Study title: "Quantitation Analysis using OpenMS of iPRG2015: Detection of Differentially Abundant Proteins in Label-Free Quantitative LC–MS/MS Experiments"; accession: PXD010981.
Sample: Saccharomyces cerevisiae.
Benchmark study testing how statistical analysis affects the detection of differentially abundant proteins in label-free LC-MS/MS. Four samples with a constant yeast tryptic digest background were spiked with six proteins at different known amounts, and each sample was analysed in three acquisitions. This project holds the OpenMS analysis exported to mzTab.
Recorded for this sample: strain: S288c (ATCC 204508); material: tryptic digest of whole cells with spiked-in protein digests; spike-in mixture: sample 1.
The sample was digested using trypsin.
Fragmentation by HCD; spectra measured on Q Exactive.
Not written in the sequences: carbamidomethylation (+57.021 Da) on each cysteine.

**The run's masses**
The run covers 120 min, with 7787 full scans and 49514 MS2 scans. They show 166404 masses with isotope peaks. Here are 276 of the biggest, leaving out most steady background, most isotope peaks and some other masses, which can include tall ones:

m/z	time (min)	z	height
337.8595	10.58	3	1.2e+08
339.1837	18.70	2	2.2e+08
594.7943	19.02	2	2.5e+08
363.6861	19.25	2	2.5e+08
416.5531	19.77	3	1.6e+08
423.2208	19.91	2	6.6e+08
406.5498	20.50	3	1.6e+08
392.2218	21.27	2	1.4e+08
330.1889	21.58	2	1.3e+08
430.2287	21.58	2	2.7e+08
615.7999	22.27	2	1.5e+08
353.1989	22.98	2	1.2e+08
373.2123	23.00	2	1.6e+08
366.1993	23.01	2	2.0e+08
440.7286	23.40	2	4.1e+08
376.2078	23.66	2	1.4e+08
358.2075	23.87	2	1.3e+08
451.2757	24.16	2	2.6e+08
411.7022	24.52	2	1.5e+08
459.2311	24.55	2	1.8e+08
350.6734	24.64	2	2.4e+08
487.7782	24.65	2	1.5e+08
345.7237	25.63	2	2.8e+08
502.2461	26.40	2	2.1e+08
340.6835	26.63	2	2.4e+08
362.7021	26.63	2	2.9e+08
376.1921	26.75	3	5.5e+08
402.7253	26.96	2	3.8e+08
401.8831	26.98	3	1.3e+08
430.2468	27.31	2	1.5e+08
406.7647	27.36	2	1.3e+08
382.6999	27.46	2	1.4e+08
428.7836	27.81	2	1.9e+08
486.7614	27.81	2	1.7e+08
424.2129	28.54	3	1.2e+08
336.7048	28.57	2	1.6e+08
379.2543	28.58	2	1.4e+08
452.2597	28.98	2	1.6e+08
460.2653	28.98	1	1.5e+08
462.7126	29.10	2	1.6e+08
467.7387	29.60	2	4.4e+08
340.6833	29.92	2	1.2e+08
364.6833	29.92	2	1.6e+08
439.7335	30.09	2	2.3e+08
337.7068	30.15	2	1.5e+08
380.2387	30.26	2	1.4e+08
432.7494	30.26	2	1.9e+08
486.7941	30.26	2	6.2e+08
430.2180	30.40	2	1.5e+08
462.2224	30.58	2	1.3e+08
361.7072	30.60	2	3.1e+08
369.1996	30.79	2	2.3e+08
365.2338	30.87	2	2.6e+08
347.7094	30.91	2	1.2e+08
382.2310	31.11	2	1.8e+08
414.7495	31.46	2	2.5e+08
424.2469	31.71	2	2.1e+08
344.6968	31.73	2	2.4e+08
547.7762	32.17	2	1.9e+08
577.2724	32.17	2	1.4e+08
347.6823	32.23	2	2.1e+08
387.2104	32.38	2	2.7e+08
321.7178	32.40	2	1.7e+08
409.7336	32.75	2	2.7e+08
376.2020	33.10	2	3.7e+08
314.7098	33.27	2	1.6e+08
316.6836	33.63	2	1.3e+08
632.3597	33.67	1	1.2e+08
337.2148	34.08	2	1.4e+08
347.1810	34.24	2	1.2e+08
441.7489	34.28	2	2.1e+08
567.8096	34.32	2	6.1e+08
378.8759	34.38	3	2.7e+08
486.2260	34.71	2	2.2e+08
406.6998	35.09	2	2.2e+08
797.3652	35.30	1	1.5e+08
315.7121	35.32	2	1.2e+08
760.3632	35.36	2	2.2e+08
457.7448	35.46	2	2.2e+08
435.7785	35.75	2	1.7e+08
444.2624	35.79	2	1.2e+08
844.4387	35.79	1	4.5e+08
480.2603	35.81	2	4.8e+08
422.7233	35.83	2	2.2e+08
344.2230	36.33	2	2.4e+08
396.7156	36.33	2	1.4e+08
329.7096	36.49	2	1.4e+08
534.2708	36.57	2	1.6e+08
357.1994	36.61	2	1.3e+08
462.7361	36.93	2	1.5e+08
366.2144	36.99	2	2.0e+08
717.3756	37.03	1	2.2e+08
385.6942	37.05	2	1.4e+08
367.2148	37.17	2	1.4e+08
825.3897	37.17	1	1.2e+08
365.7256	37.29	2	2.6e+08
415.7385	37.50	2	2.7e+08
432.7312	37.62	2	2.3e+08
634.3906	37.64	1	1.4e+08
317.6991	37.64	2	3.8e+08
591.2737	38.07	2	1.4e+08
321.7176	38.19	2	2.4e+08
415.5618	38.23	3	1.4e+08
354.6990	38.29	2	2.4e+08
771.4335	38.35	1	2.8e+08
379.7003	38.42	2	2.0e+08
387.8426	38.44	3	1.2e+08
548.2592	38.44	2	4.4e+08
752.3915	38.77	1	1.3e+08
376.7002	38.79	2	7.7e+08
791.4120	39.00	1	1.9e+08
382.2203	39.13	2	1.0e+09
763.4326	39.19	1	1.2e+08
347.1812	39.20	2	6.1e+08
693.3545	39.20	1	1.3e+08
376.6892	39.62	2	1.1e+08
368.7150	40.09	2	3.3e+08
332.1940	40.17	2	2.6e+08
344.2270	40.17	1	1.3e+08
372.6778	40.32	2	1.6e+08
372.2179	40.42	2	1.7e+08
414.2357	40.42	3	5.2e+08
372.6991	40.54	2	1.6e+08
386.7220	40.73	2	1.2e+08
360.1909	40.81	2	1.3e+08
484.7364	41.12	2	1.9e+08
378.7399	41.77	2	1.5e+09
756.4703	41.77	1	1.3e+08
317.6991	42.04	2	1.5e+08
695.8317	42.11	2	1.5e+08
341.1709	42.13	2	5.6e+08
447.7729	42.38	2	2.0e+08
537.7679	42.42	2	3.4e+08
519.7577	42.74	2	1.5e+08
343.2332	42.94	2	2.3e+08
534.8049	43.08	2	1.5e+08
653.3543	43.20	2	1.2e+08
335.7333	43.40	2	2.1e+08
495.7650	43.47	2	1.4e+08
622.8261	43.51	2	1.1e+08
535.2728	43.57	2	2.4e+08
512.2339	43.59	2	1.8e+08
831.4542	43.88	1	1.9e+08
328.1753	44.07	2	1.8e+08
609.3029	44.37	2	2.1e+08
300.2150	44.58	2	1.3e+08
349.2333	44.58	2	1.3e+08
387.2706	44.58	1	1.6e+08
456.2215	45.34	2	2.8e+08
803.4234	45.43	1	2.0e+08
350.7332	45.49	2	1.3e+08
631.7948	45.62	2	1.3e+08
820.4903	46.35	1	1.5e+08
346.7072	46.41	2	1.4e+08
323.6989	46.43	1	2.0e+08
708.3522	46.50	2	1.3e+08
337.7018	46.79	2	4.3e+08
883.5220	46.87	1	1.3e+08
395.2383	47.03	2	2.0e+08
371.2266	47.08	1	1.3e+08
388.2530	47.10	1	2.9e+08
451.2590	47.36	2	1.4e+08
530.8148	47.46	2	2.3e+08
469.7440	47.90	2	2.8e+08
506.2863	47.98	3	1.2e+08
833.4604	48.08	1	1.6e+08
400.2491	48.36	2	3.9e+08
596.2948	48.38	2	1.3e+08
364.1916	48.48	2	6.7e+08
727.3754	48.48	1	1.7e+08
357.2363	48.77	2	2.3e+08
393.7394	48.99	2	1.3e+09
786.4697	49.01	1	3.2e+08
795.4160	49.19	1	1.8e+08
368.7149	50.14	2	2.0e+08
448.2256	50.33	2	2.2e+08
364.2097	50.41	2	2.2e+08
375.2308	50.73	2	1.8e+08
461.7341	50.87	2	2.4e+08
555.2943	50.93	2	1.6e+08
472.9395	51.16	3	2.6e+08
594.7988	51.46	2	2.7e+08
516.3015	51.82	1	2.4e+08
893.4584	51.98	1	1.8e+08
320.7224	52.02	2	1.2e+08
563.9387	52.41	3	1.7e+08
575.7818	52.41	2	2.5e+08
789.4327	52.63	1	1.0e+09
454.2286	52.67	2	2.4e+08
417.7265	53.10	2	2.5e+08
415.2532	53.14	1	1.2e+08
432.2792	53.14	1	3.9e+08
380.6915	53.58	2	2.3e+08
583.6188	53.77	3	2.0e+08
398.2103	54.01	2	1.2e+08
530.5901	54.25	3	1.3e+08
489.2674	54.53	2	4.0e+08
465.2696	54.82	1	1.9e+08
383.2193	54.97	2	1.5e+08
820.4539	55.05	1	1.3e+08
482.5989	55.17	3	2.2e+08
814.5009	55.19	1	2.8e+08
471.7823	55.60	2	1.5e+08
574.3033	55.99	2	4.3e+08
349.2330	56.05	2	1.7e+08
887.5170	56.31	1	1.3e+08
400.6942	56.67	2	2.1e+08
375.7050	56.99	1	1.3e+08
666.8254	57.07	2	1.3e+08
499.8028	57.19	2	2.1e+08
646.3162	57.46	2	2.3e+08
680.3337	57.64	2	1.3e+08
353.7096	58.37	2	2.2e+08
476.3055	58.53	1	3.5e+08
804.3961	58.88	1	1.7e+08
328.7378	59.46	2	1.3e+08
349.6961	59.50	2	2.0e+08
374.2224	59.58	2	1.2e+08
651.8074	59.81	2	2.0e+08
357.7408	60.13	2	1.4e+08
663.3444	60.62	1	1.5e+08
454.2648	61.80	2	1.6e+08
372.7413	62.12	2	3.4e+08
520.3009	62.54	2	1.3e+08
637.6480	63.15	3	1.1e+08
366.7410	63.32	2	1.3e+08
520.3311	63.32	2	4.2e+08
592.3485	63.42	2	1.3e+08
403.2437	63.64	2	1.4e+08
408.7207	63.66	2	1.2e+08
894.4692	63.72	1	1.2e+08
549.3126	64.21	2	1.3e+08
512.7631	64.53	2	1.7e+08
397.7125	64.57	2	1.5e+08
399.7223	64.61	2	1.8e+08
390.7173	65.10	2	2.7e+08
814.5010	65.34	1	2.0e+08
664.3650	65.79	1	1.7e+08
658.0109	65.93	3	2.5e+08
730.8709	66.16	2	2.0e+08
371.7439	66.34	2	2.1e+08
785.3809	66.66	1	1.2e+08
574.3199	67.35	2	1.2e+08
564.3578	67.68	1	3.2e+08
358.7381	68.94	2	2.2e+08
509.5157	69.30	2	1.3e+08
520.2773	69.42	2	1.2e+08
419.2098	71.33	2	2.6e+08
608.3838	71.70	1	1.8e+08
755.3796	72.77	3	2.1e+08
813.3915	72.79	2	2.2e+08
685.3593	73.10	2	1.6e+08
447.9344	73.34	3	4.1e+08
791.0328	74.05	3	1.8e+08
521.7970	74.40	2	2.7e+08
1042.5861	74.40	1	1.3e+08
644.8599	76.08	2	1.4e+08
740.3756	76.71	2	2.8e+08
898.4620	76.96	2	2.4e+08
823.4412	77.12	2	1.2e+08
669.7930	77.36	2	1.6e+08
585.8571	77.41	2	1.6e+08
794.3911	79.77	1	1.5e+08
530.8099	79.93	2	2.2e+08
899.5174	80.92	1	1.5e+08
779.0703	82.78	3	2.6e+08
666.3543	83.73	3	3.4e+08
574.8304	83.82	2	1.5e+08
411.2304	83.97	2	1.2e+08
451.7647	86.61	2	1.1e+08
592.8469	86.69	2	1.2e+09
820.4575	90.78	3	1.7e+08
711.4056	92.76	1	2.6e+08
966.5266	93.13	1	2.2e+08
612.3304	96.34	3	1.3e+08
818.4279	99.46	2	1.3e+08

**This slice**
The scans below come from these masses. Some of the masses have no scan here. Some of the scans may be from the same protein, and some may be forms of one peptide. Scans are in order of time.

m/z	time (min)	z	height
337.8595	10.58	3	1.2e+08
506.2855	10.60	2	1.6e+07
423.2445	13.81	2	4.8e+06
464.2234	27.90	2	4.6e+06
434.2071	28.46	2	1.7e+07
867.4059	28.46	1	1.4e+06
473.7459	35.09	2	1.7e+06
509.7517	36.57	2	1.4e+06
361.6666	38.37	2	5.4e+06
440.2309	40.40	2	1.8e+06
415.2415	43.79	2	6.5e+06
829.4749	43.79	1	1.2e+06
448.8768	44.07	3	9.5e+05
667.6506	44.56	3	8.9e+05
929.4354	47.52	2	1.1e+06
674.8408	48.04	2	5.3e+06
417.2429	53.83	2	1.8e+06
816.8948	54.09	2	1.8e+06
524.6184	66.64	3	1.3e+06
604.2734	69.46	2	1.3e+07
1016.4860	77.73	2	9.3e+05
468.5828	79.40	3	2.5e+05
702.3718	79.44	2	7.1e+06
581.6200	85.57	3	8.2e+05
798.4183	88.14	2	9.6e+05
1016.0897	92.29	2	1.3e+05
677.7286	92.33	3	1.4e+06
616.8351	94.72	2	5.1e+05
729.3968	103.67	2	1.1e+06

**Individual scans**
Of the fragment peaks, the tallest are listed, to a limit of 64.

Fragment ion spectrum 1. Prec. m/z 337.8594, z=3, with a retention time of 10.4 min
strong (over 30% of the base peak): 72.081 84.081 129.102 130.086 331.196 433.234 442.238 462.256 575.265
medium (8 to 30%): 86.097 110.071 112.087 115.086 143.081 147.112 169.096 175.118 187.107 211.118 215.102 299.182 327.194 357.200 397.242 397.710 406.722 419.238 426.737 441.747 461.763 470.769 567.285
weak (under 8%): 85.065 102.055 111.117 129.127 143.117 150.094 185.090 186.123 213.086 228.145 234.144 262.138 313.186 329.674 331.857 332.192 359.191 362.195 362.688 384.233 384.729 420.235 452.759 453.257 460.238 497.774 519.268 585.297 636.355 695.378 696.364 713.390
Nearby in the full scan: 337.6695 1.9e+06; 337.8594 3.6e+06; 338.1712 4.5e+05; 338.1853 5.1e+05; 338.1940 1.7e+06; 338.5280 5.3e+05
Matched peaks: y(1) at 147.112 | y(2) at 262.138 | y(3) at 359.191 | y(6) at 713.390 | y(6)++ at 357.200 | y(8)++ at 470.769 | b(2) at 143.081 | b(3) at 299.182 | b(3)++ at 150.094 | b(6)++ at 327.194 | b(8)++ at 433.234 | y(1)-H2O at 129.102 | y(1)-NH3 at 130.086 | y(6)-H2O at 695.378 | y(6)-NH3 at 696.364 | y(7)-NH3++ at 426.737 | y(8)-H2O++ at 461.763 | y(8)-NH3++ at 462.256 | b(6)-NH3 at 636.355 | a(2) at 115.086 | prec-H2O+++ at 331.857 | int(PTRPD) at 567.285 | K-NH3 immonium at 84.081 | R-NH3 immonium at 112.087
Match: AARPTRPDK
Match confidence: confident, 99%
Source protein: Large ribosomal subunit protein eL15A (RPL15A, P05748) (or a close relative)

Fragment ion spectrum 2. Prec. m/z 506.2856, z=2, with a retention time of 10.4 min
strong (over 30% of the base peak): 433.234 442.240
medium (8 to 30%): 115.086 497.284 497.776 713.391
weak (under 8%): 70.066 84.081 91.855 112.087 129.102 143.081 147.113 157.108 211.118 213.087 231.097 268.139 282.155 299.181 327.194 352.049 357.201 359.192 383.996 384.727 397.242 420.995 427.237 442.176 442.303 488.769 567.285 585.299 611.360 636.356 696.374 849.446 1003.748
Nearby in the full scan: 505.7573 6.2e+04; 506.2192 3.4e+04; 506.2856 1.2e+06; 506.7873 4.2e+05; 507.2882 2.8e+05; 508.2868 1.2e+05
Same neutral mass as scan 1, in a different charge state and at about the same time. Shared peaks include that scan's b(2), b(3), b(6)++, b(8)++, y(1), y(3), y(6) and y(6)++.
Matched peaks: y(1) at 147.113 | y(3) at 359.192 | y(6) at 713.391 | y(6)++ at 357.201 | b(2) at 143.081 | b(3) at 299.181 | b(5) at 497.284 | b(6)++ at 327.194 | b(8)++ at 433.234 | y(1)-H2O at 129.102 | y(6)-NH3 at 696.374 | b(3)-NH3 at 282.155 | b(6)-NH3 at 636.356 | a(2) at 115.086 | prec-NH3++ at 497.776 | int(PD) at 213.087 | int(PTRPD) at 567.285 | P immonium at 70.066 | K-NH3 immonium at 84.081 | R-NH3 immonium at 112.087
Match: AARPTRPDK
Match confidence: probable, 95%
Source protein: Large ribosomal subunit protein eL15A (RPL15A, P05748) (or a close relative)

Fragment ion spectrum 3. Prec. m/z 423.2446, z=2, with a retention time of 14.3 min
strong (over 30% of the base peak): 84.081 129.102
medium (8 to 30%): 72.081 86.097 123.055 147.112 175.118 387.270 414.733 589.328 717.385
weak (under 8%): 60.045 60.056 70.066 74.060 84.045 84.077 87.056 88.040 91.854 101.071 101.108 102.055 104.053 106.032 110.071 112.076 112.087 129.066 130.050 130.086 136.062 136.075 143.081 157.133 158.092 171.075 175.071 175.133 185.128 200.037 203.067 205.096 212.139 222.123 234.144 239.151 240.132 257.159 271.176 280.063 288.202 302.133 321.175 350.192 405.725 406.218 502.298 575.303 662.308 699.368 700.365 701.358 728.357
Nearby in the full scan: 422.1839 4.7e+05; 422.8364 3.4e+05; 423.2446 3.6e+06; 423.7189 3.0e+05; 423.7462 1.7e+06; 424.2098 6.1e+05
Matched peaks: y(1) at 175.118 | y(2) at 288.202 | y(3) at 387.270 | y(4) at 502.298 | y(5) at 589.328 | y(6) at 717.385 | b(2) at 257.159 | y(1)-NH3 at 158.092 | y(2)-NH3 at 271.176 | y(6)-H2O at 699.368 | y(6)-NH3 at 700.365 | y(6)-H2O++ at 350.192 | b(2)-H2O at 239.151 | b(2)-NH3 at 240.132 | a(1) at 101.108 | prec-NH3++ at 414.733 | int(SDV) at 302.133 | S immonium at 60.045 | V immonium at 72.081 | Q-NH3 immonium at 84.045 | K-NH3 immonium at 84.081 | L/I immonium at 86.097 | D immonium at 88.040 | Q immonium at 101.071 | R-NH3 immonium at 112.087
Match: KQSDVLR
Match confidence: confident, 99%
Source protein: Large ribosomal subunit protein eL15A (RPL15A, P05748) (or a close relative)

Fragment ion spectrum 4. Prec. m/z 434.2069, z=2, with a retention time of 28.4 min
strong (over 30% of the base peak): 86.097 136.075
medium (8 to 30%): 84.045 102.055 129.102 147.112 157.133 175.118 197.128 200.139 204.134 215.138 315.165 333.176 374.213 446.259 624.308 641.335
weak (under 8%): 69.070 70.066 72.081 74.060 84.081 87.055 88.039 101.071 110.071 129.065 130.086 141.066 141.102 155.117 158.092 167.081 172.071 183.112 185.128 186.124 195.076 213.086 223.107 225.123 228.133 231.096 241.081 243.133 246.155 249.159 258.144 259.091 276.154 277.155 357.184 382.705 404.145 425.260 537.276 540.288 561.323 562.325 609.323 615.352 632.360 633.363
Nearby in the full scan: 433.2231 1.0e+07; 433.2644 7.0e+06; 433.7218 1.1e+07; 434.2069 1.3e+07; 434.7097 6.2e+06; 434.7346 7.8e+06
Matched peaks: y(1) at 147.112 | y(2) at 204.134 | y(3) at 333.176 | y(4) at 446.259 | y(5) at 609.323 | b(2) at 259.091 | y(1)-H2O at 129.102 | y(1)-NH3 at 130.086 | y(2)-H2O at 186.124 | y(3)-H2O at 315.165 | b(2)-H2O at 241.081 | b(3)-H2O at 404.145 | a(1) at 102.055 | a(2) at 231.096 | int(LE-CO) at 215.138 | int(LE-H2O) at 225.123 | int(LE) at 243.133 | int(YL-CO) at 249.159 | int(YL) at 277.155 | E-H2O immonium at 84.045 | K-NH3 immonium at 84.081 | L/I immonium at 86.097 | Y immonium at 136.075
Match: EEYLEGK
Match confidence: confident, 99%
Source protein: Histidine--tRNA ligase, mitochondrial (HTS1, P07263)

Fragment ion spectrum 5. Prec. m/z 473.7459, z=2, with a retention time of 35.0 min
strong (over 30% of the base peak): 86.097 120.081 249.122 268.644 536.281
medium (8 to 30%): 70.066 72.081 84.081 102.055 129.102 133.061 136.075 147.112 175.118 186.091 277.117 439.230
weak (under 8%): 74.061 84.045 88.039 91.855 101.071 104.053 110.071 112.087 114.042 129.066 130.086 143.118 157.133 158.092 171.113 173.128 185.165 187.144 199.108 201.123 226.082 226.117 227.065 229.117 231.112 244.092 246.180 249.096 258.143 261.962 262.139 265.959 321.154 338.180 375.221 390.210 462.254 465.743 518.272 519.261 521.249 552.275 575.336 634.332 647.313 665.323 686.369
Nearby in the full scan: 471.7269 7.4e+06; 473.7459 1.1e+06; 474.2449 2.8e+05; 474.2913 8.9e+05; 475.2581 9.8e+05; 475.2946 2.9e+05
Matched peaks: y(1) at 147.112 | y(2) at 262.139 | y(3) at 375.221 | y(4) at 462.254 | y(5) at 575.336 | b(2) at 244.092 | y(1)-H2O at 129.102 | y(1)-NH3 at 130.086 | y(6)-NH3 at 686.369 | b(2)-H2O at 226.082 | b(2)-NH3 at 227.065 | a(1) at 88.039 | Q-NH3 immonium at 84.045 | K-NH3 immonium at 84.081 | L/I immonium at 86.097 | Q immonium at 101.071
Match: DQQLSIDK
Match confidence: probable, 90%
Source protein: Chromatin structure-remodeling complex protein RSC3 (RSC3, Q06639)

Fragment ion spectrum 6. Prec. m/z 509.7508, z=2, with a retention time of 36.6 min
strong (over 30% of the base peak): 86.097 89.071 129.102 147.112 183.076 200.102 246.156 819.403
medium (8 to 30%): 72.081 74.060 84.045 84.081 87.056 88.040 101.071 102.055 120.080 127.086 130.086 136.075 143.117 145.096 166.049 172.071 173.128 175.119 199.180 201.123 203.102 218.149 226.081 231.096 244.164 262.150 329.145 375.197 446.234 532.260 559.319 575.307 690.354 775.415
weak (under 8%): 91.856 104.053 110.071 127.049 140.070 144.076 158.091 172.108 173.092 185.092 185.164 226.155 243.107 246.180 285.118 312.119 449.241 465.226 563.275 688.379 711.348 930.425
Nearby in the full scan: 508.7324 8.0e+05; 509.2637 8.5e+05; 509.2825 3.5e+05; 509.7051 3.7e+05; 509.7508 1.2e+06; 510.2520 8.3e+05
Matched peaks: y(1) at 175.119 | y(2) at 246.156 | y(3) at 375.197 | y(4) at 446.234 | y(5) at 559.319 | y(6) at 690.354 | y(7) at 819.403 | b(2) at 200.102 | b(3) at 329.145 | y(1)-NH3 at 158.091 | y(8)-NH3 at 930.425 | y(8)-H2O++ at 465.226 | b(2)-NH3 at 183.076 | b(3)-NH3 at 312.119 | a(2) at 172.108 | E-H2O immonium at 84.045 | L/I immonium at 86.097 | Q immonium at 101.071 | E immonium at 102.055 | M immonium at 104.053
Match: AQEMLAEAR
Match confidence: confident, 99%
Source protein: BEM1-interacting protein 2 (BOI2, P39969)

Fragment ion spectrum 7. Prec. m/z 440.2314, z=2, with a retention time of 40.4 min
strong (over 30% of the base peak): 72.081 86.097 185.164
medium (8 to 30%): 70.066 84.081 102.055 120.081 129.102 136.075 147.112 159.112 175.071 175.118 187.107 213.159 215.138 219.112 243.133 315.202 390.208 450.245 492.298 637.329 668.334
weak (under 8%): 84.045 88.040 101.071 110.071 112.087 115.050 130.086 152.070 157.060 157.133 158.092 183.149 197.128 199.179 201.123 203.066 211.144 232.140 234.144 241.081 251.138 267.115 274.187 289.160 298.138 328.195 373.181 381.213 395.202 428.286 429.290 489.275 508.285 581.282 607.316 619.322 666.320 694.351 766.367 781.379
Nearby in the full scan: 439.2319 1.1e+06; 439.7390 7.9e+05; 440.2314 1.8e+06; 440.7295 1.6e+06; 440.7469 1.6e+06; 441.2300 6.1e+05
Matched peaks: y(1) at 175.118 | y(2) at 232.140 | y(3) at 395.202 | y(4) at 508.285 | y(5) at 637.329 | y(6) at 766.367 | b(2) at 243.133 | y(1)-NH3 at 158.092 | y(5)-H2O at 619.322 | a(2) at 215.138 | E-H2O immonium at 84.045 | L/I immonium at 86.097 | E immonium at 102.055 | R-NH3 immonium at 112.087 | Y immonium at 136.075
Match: LEEIYGR
Match confidence: confident, 99%
Source protein: Phosphopantothenoylcysteine decarboxylase subunit SIS2 (SIS2, P36024) (or a close relative)

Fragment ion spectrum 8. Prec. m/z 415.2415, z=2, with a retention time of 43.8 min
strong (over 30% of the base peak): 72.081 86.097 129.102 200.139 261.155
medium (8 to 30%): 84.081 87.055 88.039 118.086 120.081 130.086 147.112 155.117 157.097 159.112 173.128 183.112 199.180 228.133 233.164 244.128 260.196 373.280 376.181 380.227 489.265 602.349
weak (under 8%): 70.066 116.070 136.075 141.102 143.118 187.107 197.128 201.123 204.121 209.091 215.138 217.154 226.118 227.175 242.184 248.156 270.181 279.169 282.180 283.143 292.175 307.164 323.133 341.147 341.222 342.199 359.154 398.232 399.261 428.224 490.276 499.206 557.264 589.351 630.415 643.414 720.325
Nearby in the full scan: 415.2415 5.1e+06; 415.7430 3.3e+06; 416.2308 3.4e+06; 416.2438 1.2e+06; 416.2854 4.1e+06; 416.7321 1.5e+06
Matched peaks: y(1) at 147.112 | y(2) at 261.155 | y(3) at 376.181 | y(4) at 489.265 | y(5) at 602.349 | b(2) at 228.133 | y(1)-H2O at 129.102 | y(1)-NH3 at 130.086 | y(2)-NH3 at 244.128 | y(3)-NH3 at 359.154 | a(1) at 87.055 | a(2) at 200.139 | int(LI-CO) at 199.180 | int(LI) at 227.175 | int(ILD) at 342.199 | K-NH3 immonium at 84.081 | L/I immonium at 86.097 | D immonium at 88.039
Match: NLILDNK
Match confidence: confident, 99%
Source protein: Ribose-5-phosphate isomerase (RKI1, Q12189)

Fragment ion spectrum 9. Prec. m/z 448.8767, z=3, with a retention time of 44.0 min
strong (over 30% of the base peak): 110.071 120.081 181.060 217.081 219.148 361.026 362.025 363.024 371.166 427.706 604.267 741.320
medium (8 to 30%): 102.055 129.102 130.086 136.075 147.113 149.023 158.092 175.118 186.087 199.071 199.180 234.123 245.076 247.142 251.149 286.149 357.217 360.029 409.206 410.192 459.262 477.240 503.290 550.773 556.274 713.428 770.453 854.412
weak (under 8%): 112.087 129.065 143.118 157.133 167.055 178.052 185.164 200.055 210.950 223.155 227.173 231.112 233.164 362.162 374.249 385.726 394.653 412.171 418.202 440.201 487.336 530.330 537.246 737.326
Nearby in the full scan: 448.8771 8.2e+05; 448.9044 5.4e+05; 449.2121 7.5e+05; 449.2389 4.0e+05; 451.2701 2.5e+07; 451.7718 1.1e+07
Matched peaks: y(1) at 175.118 | y(3) at 418.202 | y(5) at 604.267 | y(6) at 741.320 | y(6)++ at 371.166 | y(7) at 854.412 | y(7)++ at 427.706 | y(8)++ at 477.240 | y(9)++ at 550.773 | b(2) at 245.076 | y(1)-NH3 at 158.092 | y(2)-H2O at 286.149 | y(6)-H2O++ at 362.162 | a(2) at 217.081 | int(FV-CO) at 219.148 | int(LH-CO) at 223.155 | int(FV) at 247.142 | int(LH) at 251.149 | E immonium at 102.055 | H immonium at 110.071 | R-NH3 immonium at 112.087 | F immonium at 120.081
Match: DEFVLHGENER
Match confidence: confident, 99%
Source protein: DNA-directed RNA polymerase I subunit RPA49 (RPA49, Q01080)

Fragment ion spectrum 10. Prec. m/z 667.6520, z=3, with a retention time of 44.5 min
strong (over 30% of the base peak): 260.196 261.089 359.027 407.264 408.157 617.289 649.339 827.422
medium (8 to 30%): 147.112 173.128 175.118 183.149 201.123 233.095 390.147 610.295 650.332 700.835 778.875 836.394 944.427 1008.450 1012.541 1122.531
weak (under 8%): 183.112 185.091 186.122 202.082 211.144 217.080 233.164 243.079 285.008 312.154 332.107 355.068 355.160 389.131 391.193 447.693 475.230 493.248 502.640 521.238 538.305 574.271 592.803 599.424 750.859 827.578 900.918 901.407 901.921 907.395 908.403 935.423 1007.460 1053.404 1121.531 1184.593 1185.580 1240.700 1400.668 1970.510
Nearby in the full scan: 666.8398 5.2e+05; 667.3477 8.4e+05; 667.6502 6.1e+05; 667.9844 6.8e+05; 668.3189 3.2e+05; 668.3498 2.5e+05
Matched peaks: y(1) at 175.118 | y(3) at 391.193 | y(5) at 617.289 | y(7) at 827.422 | y(9) at 1012.541 | y(11) at 1184.593 | y(11)++ at 592.803 | y(13) at 1400.668 | y(13)++ at 700.835 | y(15)++ at 778.875 | y(16)++ at 836.394 | y(17)++ at 900.918 | y(18)++ at 944.427 | b(2) at 201.123 | y(18)-H2O++ at 935.423 | b(2)-H2O at 183.112 | b(3)-H2O at 312.154 | a(2) at 173.128 | int(SED) at 332.107 | int(SEDG) at 389.131
Match: LSEDGVTDGDGKPIPESER
Match confidence: confident, 99%
Source protein: Chromatin structure-remodeling complex protein RSC3 (RSC3, Q06639)

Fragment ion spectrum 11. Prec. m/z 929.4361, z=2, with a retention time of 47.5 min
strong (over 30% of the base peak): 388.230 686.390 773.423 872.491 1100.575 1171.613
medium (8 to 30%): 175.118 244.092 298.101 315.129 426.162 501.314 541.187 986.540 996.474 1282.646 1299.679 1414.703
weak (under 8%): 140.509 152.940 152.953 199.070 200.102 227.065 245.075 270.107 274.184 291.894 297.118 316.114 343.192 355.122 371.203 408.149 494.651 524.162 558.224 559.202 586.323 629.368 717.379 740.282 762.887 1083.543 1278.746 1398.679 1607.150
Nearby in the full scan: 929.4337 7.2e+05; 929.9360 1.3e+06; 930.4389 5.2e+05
Matched peaks: y(1) at 175.118 | y(2) at 274.184 | y(3) at 388.230 | y(4) at 501.314 | y(5) at 629.368 | y(6) at 686.390 | y(7) at 773.423 | y(8) at 872.491 | y(9) at 986.540 | y(10) at 1100.575 | y(11) at 1171.613 | y(12) at 1299.679 | y(13) at 1414.703 | b(2) at 245.075 | b(3) at 316.114 | b(5) at 559.202 | y(3)-NH3 at 371.203 | y(10)-NH3 at 1083.543 | y(12)-NH3 at 1282.646 | y(14)-H2O++ at 762.887 | b(2)-H2O at 227.065 | b(3)-H2O at 298.101 | b(4)-H2O at 426.162 | b(5)-H2O at 541.187 | b(7)-H2O at 740.282 | int(AQ) at 200.102 | int(QD) at 244.092 | int(DAQ) at 315.129
Match: EDAQDQANNVSGQINVR
Match confidence: confident, 99%
Source protein: Phosphopantothenoylcysteine decarboxylase subunit SIS2 (SIS2, P36024)

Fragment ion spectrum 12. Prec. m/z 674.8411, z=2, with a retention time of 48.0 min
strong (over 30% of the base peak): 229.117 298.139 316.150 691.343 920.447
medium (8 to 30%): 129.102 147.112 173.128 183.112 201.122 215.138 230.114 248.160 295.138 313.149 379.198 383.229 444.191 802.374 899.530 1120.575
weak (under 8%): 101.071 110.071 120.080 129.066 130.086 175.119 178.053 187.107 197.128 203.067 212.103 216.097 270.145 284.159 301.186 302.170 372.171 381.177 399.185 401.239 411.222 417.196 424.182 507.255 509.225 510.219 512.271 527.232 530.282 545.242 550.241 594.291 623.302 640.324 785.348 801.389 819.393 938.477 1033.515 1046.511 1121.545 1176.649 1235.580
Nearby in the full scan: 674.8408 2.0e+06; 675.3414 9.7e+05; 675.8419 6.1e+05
Matched peaks: y(1) at 147.112 | y(2) at 248.160 | y(3) at 379.198 | y(4) at 507.255 | y(5) at 594.291 | y(6) at 691.343 | y(7) at 819.393 | y(8) at 920.447 | y(9) at 1033.515 | y(10) at 1120.575 | y(11) at 1235.580 | b(2) at 229.117 | b(3) at 316.150 | b(5) at 530.282 | y(1)-H2O at 129.102 | y(1)-NH3 at 130.086 | y(7)-H2O at 801.389 | y(7)-NH3 at 802.374 | b(3)-H2O at 298.139 | b(4)-H2O at 411.222 | b(5)-H2O at 512.271 | b(6)-H2O at 640.324 | a(2) at 201.122 | int(LT-H2O) at 197.128 | int(DS) at 203.067 | int(TQ-H2O) at 212.103 | int(LT) at 215.138 | int(SQ) at 216.097 | int(TQ) at 230.114 | int(SLT-H2O) at 284.159 | int(QPS-H2O) at 295.138 | int(SLT) at 302.170 | int(QPS) at 313.149 | int(DSLT) at 417.196 | int(PSQM) at 444.191 | Q immonium at 101.071
Match: LDSLTQPSQMTK
Match confidence: confident, 99%
Source protein: DNA-directed RNA polymerase I subunit RPA49 (RPA49, Q01080)

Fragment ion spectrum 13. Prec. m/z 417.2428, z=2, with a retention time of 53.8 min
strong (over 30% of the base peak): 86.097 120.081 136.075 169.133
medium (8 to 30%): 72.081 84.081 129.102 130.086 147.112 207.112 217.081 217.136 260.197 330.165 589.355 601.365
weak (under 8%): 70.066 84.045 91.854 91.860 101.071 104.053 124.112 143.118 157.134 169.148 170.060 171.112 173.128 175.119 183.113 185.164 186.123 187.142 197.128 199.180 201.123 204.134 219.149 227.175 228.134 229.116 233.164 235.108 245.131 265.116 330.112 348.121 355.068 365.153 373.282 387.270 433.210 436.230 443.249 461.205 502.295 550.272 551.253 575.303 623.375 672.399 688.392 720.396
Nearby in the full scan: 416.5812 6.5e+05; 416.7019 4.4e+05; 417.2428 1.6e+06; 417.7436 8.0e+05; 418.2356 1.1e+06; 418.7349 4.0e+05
Matched peaks: y(1) at 147.112 | y(2) at 260.197 | y(3) at 373.282 | y(5) at 589.355 | y(6) at 720.396 | b(2) at 245.131 | b(4) at 461.205 | y(1)-H2O at 129.102 | y(1)-NH3 at 130.086 | a(2) at 217.136 | a(4) at 433.210 | int(MSE-H2O) at 330.112 | int(SEI) at 330.165 | int(MSE) at 348.121 | int(SEII) at 443.249 | E-H2O immonium at 84.045 | K-NH3 immonium at 84.081 | L/I immonium at 86.097 | M immonium at 104.053
Match: LMSEIIK
Match confidence: probable, 95%
Source protein: LETM1 domain-containing protein YLH47, mitochondrial (YLH47, Q06493)

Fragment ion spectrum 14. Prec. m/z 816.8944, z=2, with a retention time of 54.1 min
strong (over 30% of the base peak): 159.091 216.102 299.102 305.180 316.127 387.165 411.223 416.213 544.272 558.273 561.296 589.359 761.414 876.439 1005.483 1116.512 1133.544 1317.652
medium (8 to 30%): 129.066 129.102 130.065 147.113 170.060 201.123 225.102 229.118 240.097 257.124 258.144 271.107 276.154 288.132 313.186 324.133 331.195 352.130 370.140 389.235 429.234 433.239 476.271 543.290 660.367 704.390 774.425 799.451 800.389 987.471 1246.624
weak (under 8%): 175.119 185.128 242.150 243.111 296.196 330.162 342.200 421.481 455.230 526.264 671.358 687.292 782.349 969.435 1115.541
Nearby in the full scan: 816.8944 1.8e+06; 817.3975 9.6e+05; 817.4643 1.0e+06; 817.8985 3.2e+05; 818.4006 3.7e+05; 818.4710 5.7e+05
Matched peaks: y(1) at 147.113 | y(3) at 305.180 | y(4) at 433.239 | y(5) at 561.296 | y(6) at 660.367 | y(7) at 761.414 | y(8) at 876.439 | y(9) at 1005.483 | y(10) at 1133.544 | y(11) at 1246.624 | y(12) at 1317.652 | b(2) at 316.127 | b(3) at 387.165 | y(1)-H2O at 129.102 | y(4)-NH3 at 416.213 | y(5)-H2O at 543.290 | y(5)-NH3 at 544.272 | y(9)-H2O at 987.471 | y(10)-H2O at 1115.541 | y(10)-NH3 at 1116.512 | y(10)-H2O++ at 558.273 | a(2) at 288.132 | int(AL) at 185.128 | int(TV) at 201.123 | int(LQ) at 242.150 | int(QQ) at 257.124 | int(ALQ) at 313.186 | W immonium at 159.091
Match: WEALQEDTVQQGTK
Match confidence: confident, 99%
Source protein: Nuclear import protein MOG1 (MOG1, P47123)

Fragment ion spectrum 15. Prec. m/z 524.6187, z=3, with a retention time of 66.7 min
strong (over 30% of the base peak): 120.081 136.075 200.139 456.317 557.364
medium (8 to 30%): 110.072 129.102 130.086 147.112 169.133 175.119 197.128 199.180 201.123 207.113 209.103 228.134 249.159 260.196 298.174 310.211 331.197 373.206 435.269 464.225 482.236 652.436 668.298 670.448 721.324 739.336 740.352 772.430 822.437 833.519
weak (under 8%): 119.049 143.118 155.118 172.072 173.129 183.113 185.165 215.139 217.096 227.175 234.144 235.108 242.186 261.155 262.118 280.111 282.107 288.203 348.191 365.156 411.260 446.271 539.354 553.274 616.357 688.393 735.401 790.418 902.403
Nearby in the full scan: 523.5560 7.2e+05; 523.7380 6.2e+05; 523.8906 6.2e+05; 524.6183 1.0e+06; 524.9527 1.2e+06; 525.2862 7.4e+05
Matched peaks: y(1) at 147.112 | y(2) at 260.196 | y(4) at 456.317 | y(5) at 557.364 | y(6) at 670.448 | y(7) at 833.519 | b(2) at 209.103 | b(5) at 482.236 | b(6) at 553.274 | b(7) at 668.298 | b(8) at 739.336 | b(9) at 902.403 | y(1)-H2O at 129.102 | y(1)-NH3 at 130.086 | y(2)-H2O at 242.186 | y(5)-H2O at 539.354 | y(6)-H2O at 652.436 | b(4)-H2O at 365.156 | b(5)-H2O at 464.225 | b(8)-H2O at 721.324 | int(PV-CO) at 169.133 | int(PV) at 197.128 | int(AY-CO) at 207.113 | int(LT) at 215.139 | int(AY) at 235.108 | int(TPV) at 298.174 | int(PVI) at 310.211 | int(AYL) at 348.191 | int(LTPV) at 411.260 | H immonium at 110.072 | Y immonium at 136.075
Match: AHSSVADAYLTPVIK
Match confidence: confident, 99%
Source protein: 5-oxoprolinase (OXP1, P28273)

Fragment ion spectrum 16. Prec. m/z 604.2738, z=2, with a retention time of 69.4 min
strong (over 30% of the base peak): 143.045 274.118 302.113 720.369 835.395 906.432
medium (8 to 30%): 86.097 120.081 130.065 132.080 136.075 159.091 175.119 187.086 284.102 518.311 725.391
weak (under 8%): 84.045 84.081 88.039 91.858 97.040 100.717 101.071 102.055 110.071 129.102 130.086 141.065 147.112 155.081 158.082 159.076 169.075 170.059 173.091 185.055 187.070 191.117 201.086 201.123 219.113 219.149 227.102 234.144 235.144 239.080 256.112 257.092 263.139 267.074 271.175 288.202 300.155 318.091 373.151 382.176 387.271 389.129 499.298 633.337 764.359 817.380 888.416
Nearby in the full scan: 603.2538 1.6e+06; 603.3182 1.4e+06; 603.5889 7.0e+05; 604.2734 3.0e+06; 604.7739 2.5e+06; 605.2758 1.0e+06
Matched peaks: y(1) at 175.119 | y(2) at 288.202 | y(3) at 387.271 | y(4) at 518.311 | y(5) at 633.337 | y(6) at 720.369 | y(7) at 835.395 | y(8) at 906.432 | b(2) at 302.113 | b(3) at 373.151 | y(2)-NH3 at 271.175 | y(7)-H2O at 817.380 | y(8)-H2O at 888.416 | b(2)-H2O at 284.102 | a(1) at 88.039 | a(2) at 274.118 | int(AD-CO) at 159.076 | int(AD) at 187.070 | int(DSD) at 318.091 | int(ADSD) at 389.129 | L/I immonium at 86.097 | W immonium at 159.091
Match: DWADSDMVIR
Match confidence: confident, 99%
Source protein: Histidine--tRNA ligase, mitochondrial (HTS1, P07263)

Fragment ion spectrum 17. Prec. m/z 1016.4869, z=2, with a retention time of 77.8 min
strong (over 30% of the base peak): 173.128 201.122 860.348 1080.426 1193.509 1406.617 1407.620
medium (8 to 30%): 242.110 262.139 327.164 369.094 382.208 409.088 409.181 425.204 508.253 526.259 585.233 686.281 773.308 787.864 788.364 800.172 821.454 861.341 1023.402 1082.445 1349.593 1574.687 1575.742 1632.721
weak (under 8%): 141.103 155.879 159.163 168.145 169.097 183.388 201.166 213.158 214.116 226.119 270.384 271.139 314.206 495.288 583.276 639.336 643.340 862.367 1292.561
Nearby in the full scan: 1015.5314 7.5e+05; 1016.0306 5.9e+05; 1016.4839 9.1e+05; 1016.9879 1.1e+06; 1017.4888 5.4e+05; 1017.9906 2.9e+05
Matched peaks: y(2) at 262.139 | y(3) at 425.204 | y(4) at 585.233 | y(5) at 686.281 | y(6) at 773.308 | y(7) at 860.348 | y(8) at 1023.402 | y(9) at 1080.426 | y(10) at 1193.509 | y(11) at 1292.561 | y(12) at 1349.593 | y(13) at 1406.617 | y(15) at 1574.687 | y(15)++ at 787.864 | b(2) at 201.122 | b(3) at 314.206 | b(10)-H2O at 821.454 | a(2) at 173.128 | int(PA-CO) at 141.103 | int(PA) at 169.097 | int(VI) at 213.158 | int(GGV) at 214.116 | int(GPA) at 226.119 | int(PAGGV) at 382.208 | int(PAGGVI) at 495.288 | y(15)++ iso1 at 788.364 | y(13) iso1 at 1407.620
Match: SILSGPAGGVIGYSSTCYDK
Match confidence: confident, 99%
Source protein: 5-oxoprolinase (OXP1, P28273)

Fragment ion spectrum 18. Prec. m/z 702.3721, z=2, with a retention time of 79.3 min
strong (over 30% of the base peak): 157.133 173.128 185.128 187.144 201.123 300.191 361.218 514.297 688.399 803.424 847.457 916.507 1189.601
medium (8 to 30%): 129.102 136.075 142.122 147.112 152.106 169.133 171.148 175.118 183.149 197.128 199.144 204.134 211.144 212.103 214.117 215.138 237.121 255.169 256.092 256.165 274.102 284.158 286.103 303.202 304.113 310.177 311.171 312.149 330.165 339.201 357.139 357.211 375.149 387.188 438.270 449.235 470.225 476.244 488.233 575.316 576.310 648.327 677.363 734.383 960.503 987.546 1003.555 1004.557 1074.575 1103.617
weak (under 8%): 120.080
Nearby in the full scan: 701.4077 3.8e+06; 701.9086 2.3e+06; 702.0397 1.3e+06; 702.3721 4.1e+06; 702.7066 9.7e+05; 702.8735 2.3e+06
Matched peaks: y(1) at 175.118 | y(3) at 361.218 | y(4) at 476.244 | y(5) at 575.316 | y(6) at 688.399 | y(7) at 803.424 | y(8) at 916.507 | y(9) at 987.546 | y(10) at 1074.575 | y(11) at 1189.601 | b(2) at 215.138 | b(3) at 330.165 | b(5) at 488.233 | b(2)-H2O at 197.128 | b(5)-H2O at 470.225 | a(2) at 187.144 | int(DSA-H2O) at 256.092 | int(DSA) at 274.102 | int(TDS-H2O) at 286.103 | int(TDS) at 304.113 | int(TDSA) at 375.149 | int(DSAI) at 387.188
Match: LTDSAIDIVDSVR
Match confidence: confident, 99%
Source protein: DNA-directed RNA polymerase I subunit RPA49 (RPA49, Q01080)

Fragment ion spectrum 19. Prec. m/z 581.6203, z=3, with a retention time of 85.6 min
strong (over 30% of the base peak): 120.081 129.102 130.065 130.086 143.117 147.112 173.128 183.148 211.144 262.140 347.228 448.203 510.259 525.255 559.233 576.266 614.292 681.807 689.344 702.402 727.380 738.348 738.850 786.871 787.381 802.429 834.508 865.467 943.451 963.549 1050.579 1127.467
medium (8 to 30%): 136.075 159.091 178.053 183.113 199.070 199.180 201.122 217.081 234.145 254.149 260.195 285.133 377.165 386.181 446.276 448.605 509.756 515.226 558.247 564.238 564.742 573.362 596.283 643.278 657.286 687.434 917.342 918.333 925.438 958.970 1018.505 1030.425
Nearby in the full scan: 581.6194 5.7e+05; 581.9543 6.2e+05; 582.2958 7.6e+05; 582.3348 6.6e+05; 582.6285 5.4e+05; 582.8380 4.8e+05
Matched peaks: y(1) at 147.112 | y(2) at 260.195 | y(3) at 446.276 | y(7) at 1018.505 | y(7)++ at 509.756 | y(10)++ at 681.807 | y(11)++ at 738.348 | y(12)++ at 786.871 | y(1)-H2O at 129.102 | y(1)-NH3 at 130.086 | a(2) at 143.117 | W immonium at 159.091 | y(7)++ iso1 at 510.259 | y(11)++ iso1 at 738.850
Match: GIPLNDDDRWDWLK
Match confidence: confident, 99%
Source protein: Probable gluconokinase (YDR248C, Q03786)
Apparently also in the isolation window: LSEFNLLLSK, charge 2, m/z 582.34; its peaks: b(2) at 201.122 | y(2) at 234.145 | y(3) at 347.228 | y(6) at 687.434 | y(7) at 834.508 | y(8) at 963.549 | y(9) at 1050.579

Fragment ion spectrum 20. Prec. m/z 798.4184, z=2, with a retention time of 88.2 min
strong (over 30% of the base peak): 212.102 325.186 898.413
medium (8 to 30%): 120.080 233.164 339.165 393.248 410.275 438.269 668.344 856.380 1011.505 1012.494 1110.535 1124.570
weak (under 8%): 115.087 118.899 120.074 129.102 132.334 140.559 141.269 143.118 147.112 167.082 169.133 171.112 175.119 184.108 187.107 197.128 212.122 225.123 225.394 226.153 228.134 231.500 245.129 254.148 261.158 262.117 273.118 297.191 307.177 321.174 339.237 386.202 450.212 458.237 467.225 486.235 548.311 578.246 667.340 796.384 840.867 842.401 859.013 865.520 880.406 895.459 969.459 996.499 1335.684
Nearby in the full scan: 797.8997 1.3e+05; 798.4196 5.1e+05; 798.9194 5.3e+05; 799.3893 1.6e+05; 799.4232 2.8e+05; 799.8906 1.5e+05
Matched peaks: y(1) at 147.112 | y(3) at 321.174 | y(4) at 450.212 | y(8) at 898.413 | y(9) at 1011.505 | y(10) at 1124.570 | y(12) at 1335.684 | y(12)++ at 668.344 | b(2) at 261.158 | y(1)-H2O at 129.102 | y(8)-H2O at 880.406 | a(2) at 233.164 | int(PNL) at 325.186 | int(PNLL) at 438.269 | int(PSTYE) at 578.246 | F immonium at 120.080
Match: LFPNLLPSTYESSK
Match confidence: confident, 99%
Source protein: LETM1 domain-containing protein YLH47, mitochondrial (YLH47, Q06493)

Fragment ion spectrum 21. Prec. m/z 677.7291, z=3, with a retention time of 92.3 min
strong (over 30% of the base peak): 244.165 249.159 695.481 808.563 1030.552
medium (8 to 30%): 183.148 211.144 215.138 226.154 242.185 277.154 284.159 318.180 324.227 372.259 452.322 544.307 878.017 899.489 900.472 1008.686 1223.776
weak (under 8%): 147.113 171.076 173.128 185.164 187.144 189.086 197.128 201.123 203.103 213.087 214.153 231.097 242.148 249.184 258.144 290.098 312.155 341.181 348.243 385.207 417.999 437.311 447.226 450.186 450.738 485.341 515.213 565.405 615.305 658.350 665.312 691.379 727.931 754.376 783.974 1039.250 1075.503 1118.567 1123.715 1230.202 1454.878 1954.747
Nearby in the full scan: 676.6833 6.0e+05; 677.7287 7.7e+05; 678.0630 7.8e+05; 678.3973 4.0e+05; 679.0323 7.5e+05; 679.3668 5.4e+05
Matched peaks: y(1) at 147.113 | y(2) at 244.165 | y(3) at 372.259 | y(4) at 485.341 | y(6) at 695.481 | y(6)++ at 348.243 | y(7) at 808.563 | y(9) at 1008.686 | y(11) at 1223.776 | y(14)++ at 783.974 | y(16)++ at 878.017 | b(2) at 277.154 | y(2)-H2O at 226.154 | b(4)-H2O at 447.226 | a(2) at 249.159 | int(ST-H2O) at 171.076 | int(LS-CO) at 173.128 | int(LP-CO) at 183.148 | int(TI-CO) at 187.144 | int(ST) at 189.086 | int(TI-H2O) at 197.128 | int(LS) at 201.123 | int(TE-CO) at 203.103 | int(LP) at 211.144 | int(TE-H2O) at 213.087 | int(TI) at 215.138 | int(TE) at 231.097 | int(LK) at 242.185 | int(ILP) at 324.227 | int(ILPI) at 437.311 | int(PILK) at 452.322
Match: YLSTITETNSILPILKPK
Match confidence: confident, 99%
Source protein: Chromatin structure-remodeling complex protein RSC3 (RSC3, Q06639)

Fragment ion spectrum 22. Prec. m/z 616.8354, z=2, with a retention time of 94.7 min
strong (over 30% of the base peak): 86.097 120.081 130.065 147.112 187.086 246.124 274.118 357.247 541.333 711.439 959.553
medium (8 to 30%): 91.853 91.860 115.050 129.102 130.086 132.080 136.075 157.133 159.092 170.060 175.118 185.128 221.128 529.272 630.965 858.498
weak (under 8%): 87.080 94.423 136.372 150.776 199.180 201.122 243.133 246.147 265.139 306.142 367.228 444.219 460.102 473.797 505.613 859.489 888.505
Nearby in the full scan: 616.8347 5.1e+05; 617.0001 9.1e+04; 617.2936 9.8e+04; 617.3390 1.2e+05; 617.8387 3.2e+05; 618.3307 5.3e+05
Matched peaks: y(1) at 147.112 | y(3) at 357.247 | y(5) at 541.333 | y(7) at 711.439 | y(8) at 858.498 | y(9) at 959.553 | b(2) at 274.118 | y(1)-H2O at 129.102 | y(1)-NH3 at 130.086 | a(2) at 246.124 | int(TFG) at 306.142 | L/I immonium at 86.097 | F immonium at 120.081 | W immonium at 159.092
Match: SWTFGLPSPLK
Match confidence: confident, 99%
Source protein: Eisosome protein SEG2 (SEG2, P34250)

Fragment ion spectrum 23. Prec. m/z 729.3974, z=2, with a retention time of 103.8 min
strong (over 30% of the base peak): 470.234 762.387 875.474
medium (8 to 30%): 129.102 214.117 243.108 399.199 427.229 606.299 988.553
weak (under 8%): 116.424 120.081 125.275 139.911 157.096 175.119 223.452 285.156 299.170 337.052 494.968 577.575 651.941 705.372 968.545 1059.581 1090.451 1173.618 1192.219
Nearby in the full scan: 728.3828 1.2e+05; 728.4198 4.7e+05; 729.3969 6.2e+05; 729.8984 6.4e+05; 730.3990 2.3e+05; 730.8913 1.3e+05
Matched peaks: no ion series assigned
Match: no confident match

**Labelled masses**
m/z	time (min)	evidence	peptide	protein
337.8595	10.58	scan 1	AARPTRPDK	RPL15A (or a close relative)
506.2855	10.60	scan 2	AARPTRPDK	RPL15A (or a close relative)
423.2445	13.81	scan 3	KQSDVLR	RPL15A (or a close relative)
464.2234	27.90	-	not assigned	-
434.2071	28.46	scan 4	EEYLEGK	HTS1
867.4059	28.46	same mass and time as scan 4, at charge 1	EEYLEGK	HTS1
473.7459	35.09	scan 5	DQQLSIDK	RSC3
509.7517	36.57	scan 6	AQEMLAEAR	BOI2
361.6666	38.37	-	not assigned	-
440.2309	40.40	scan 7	LEEIYGR	SIS2 (or a close relative)
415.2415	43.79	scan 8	NLILDNK	RKI1
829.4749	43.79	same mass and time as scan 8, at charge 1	NLILDNK	RKI1
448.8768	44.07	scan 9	DEFVLHGENER	RPA49
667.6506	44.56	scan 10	LSEDGVTDGDGKPIPESER	RSC3
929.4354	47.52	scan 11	EDAQDQANNVSGQINVR	SIS2
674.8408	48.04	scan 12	LDSLTQPSQMTK	RPA49
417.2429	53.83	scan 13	LMSEIIK	YLH47
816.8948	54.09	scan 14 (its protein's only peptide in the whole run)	WEALQEDTVQQGTK	MOG1 (rests on one peptide)
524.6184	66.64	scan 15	AHSSVADAYLTPVIK	OXP1
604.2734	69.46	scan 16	DWADSDMVIR	HTS1
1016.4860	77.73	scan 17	SILSGPAGGVIGYSSTCYDK	OXP1
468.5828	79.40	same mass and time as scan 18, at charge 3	LTDSAIDIVDSVR	RPA49
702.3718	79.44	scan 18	LTDSAIDIVDSVR	RPA49
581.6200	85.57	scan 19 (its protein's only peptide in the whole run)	GIPLNDDDRWDWLK	YDR248C (rests on one peptide)
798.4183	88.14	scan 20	LFPNLLPSTYESSK	YLH47
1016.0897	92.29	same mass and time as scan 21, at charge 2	YLSTITETNSILPILKPK	RSC3
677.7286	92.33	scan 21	YLSTITETNSILPILKPK	RSC3
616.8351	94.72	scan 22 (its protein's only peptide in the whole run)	SWTFGLPSPLK	SEG2 (rests on one peptide)
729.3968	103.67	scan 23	not assigned	-

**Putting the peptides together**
- Scans 1, 2 and 3: 2 peptides of Large ribosomal subunit protein eL15A (RPL15A, P05748). These scans cover residues 14-20 and 39-47 of its 204 residues. Each could also come from a close relative.
- Scans 4 and 16: 2 peptides of Histidine--tRNA ligase, mitochondrial (HTS1, P07263). These scans cover residues 63-72 and 491-497 of its 546 residues.
- Scans 5, 10 and 21: 3 peptides of Chromatin structure-remodeling complex protein RSC3 (RSC3, Q06639). These scans cover residues 235-253, 368-385 and 595-602 of its 885 residues.
- Scans 7 and 11: 2 peptides of Phosphopantothenoylcysteine decarboxylase subunit SIS2 (SIS2, P36024). These scans cover residues 211-227 and 286-292 of its 562 residues. 1 of the peptides could also come from a close relative.
- Scans 9, 12 and 18: 3 peptides of DNA-directed RNA polymerase I subunit RPA49 (RPA49, Q01080). These scans cover residues 49-59, 154-166 and 247-258 of its 415 residues.
- Scans 13 and 20: 2 peptides of LETM1 domain-containing protein YLH47, mitochondrial (YLH47, Q06493). These scans cover residues 159-172 and 187-193 of its 454 residues.
- Scans 15 and 17: 2 peptides of 5-oxoprolinase (OXP1, P28273). These scans cover residues 243-257 and 295-314 of its 1286 residues.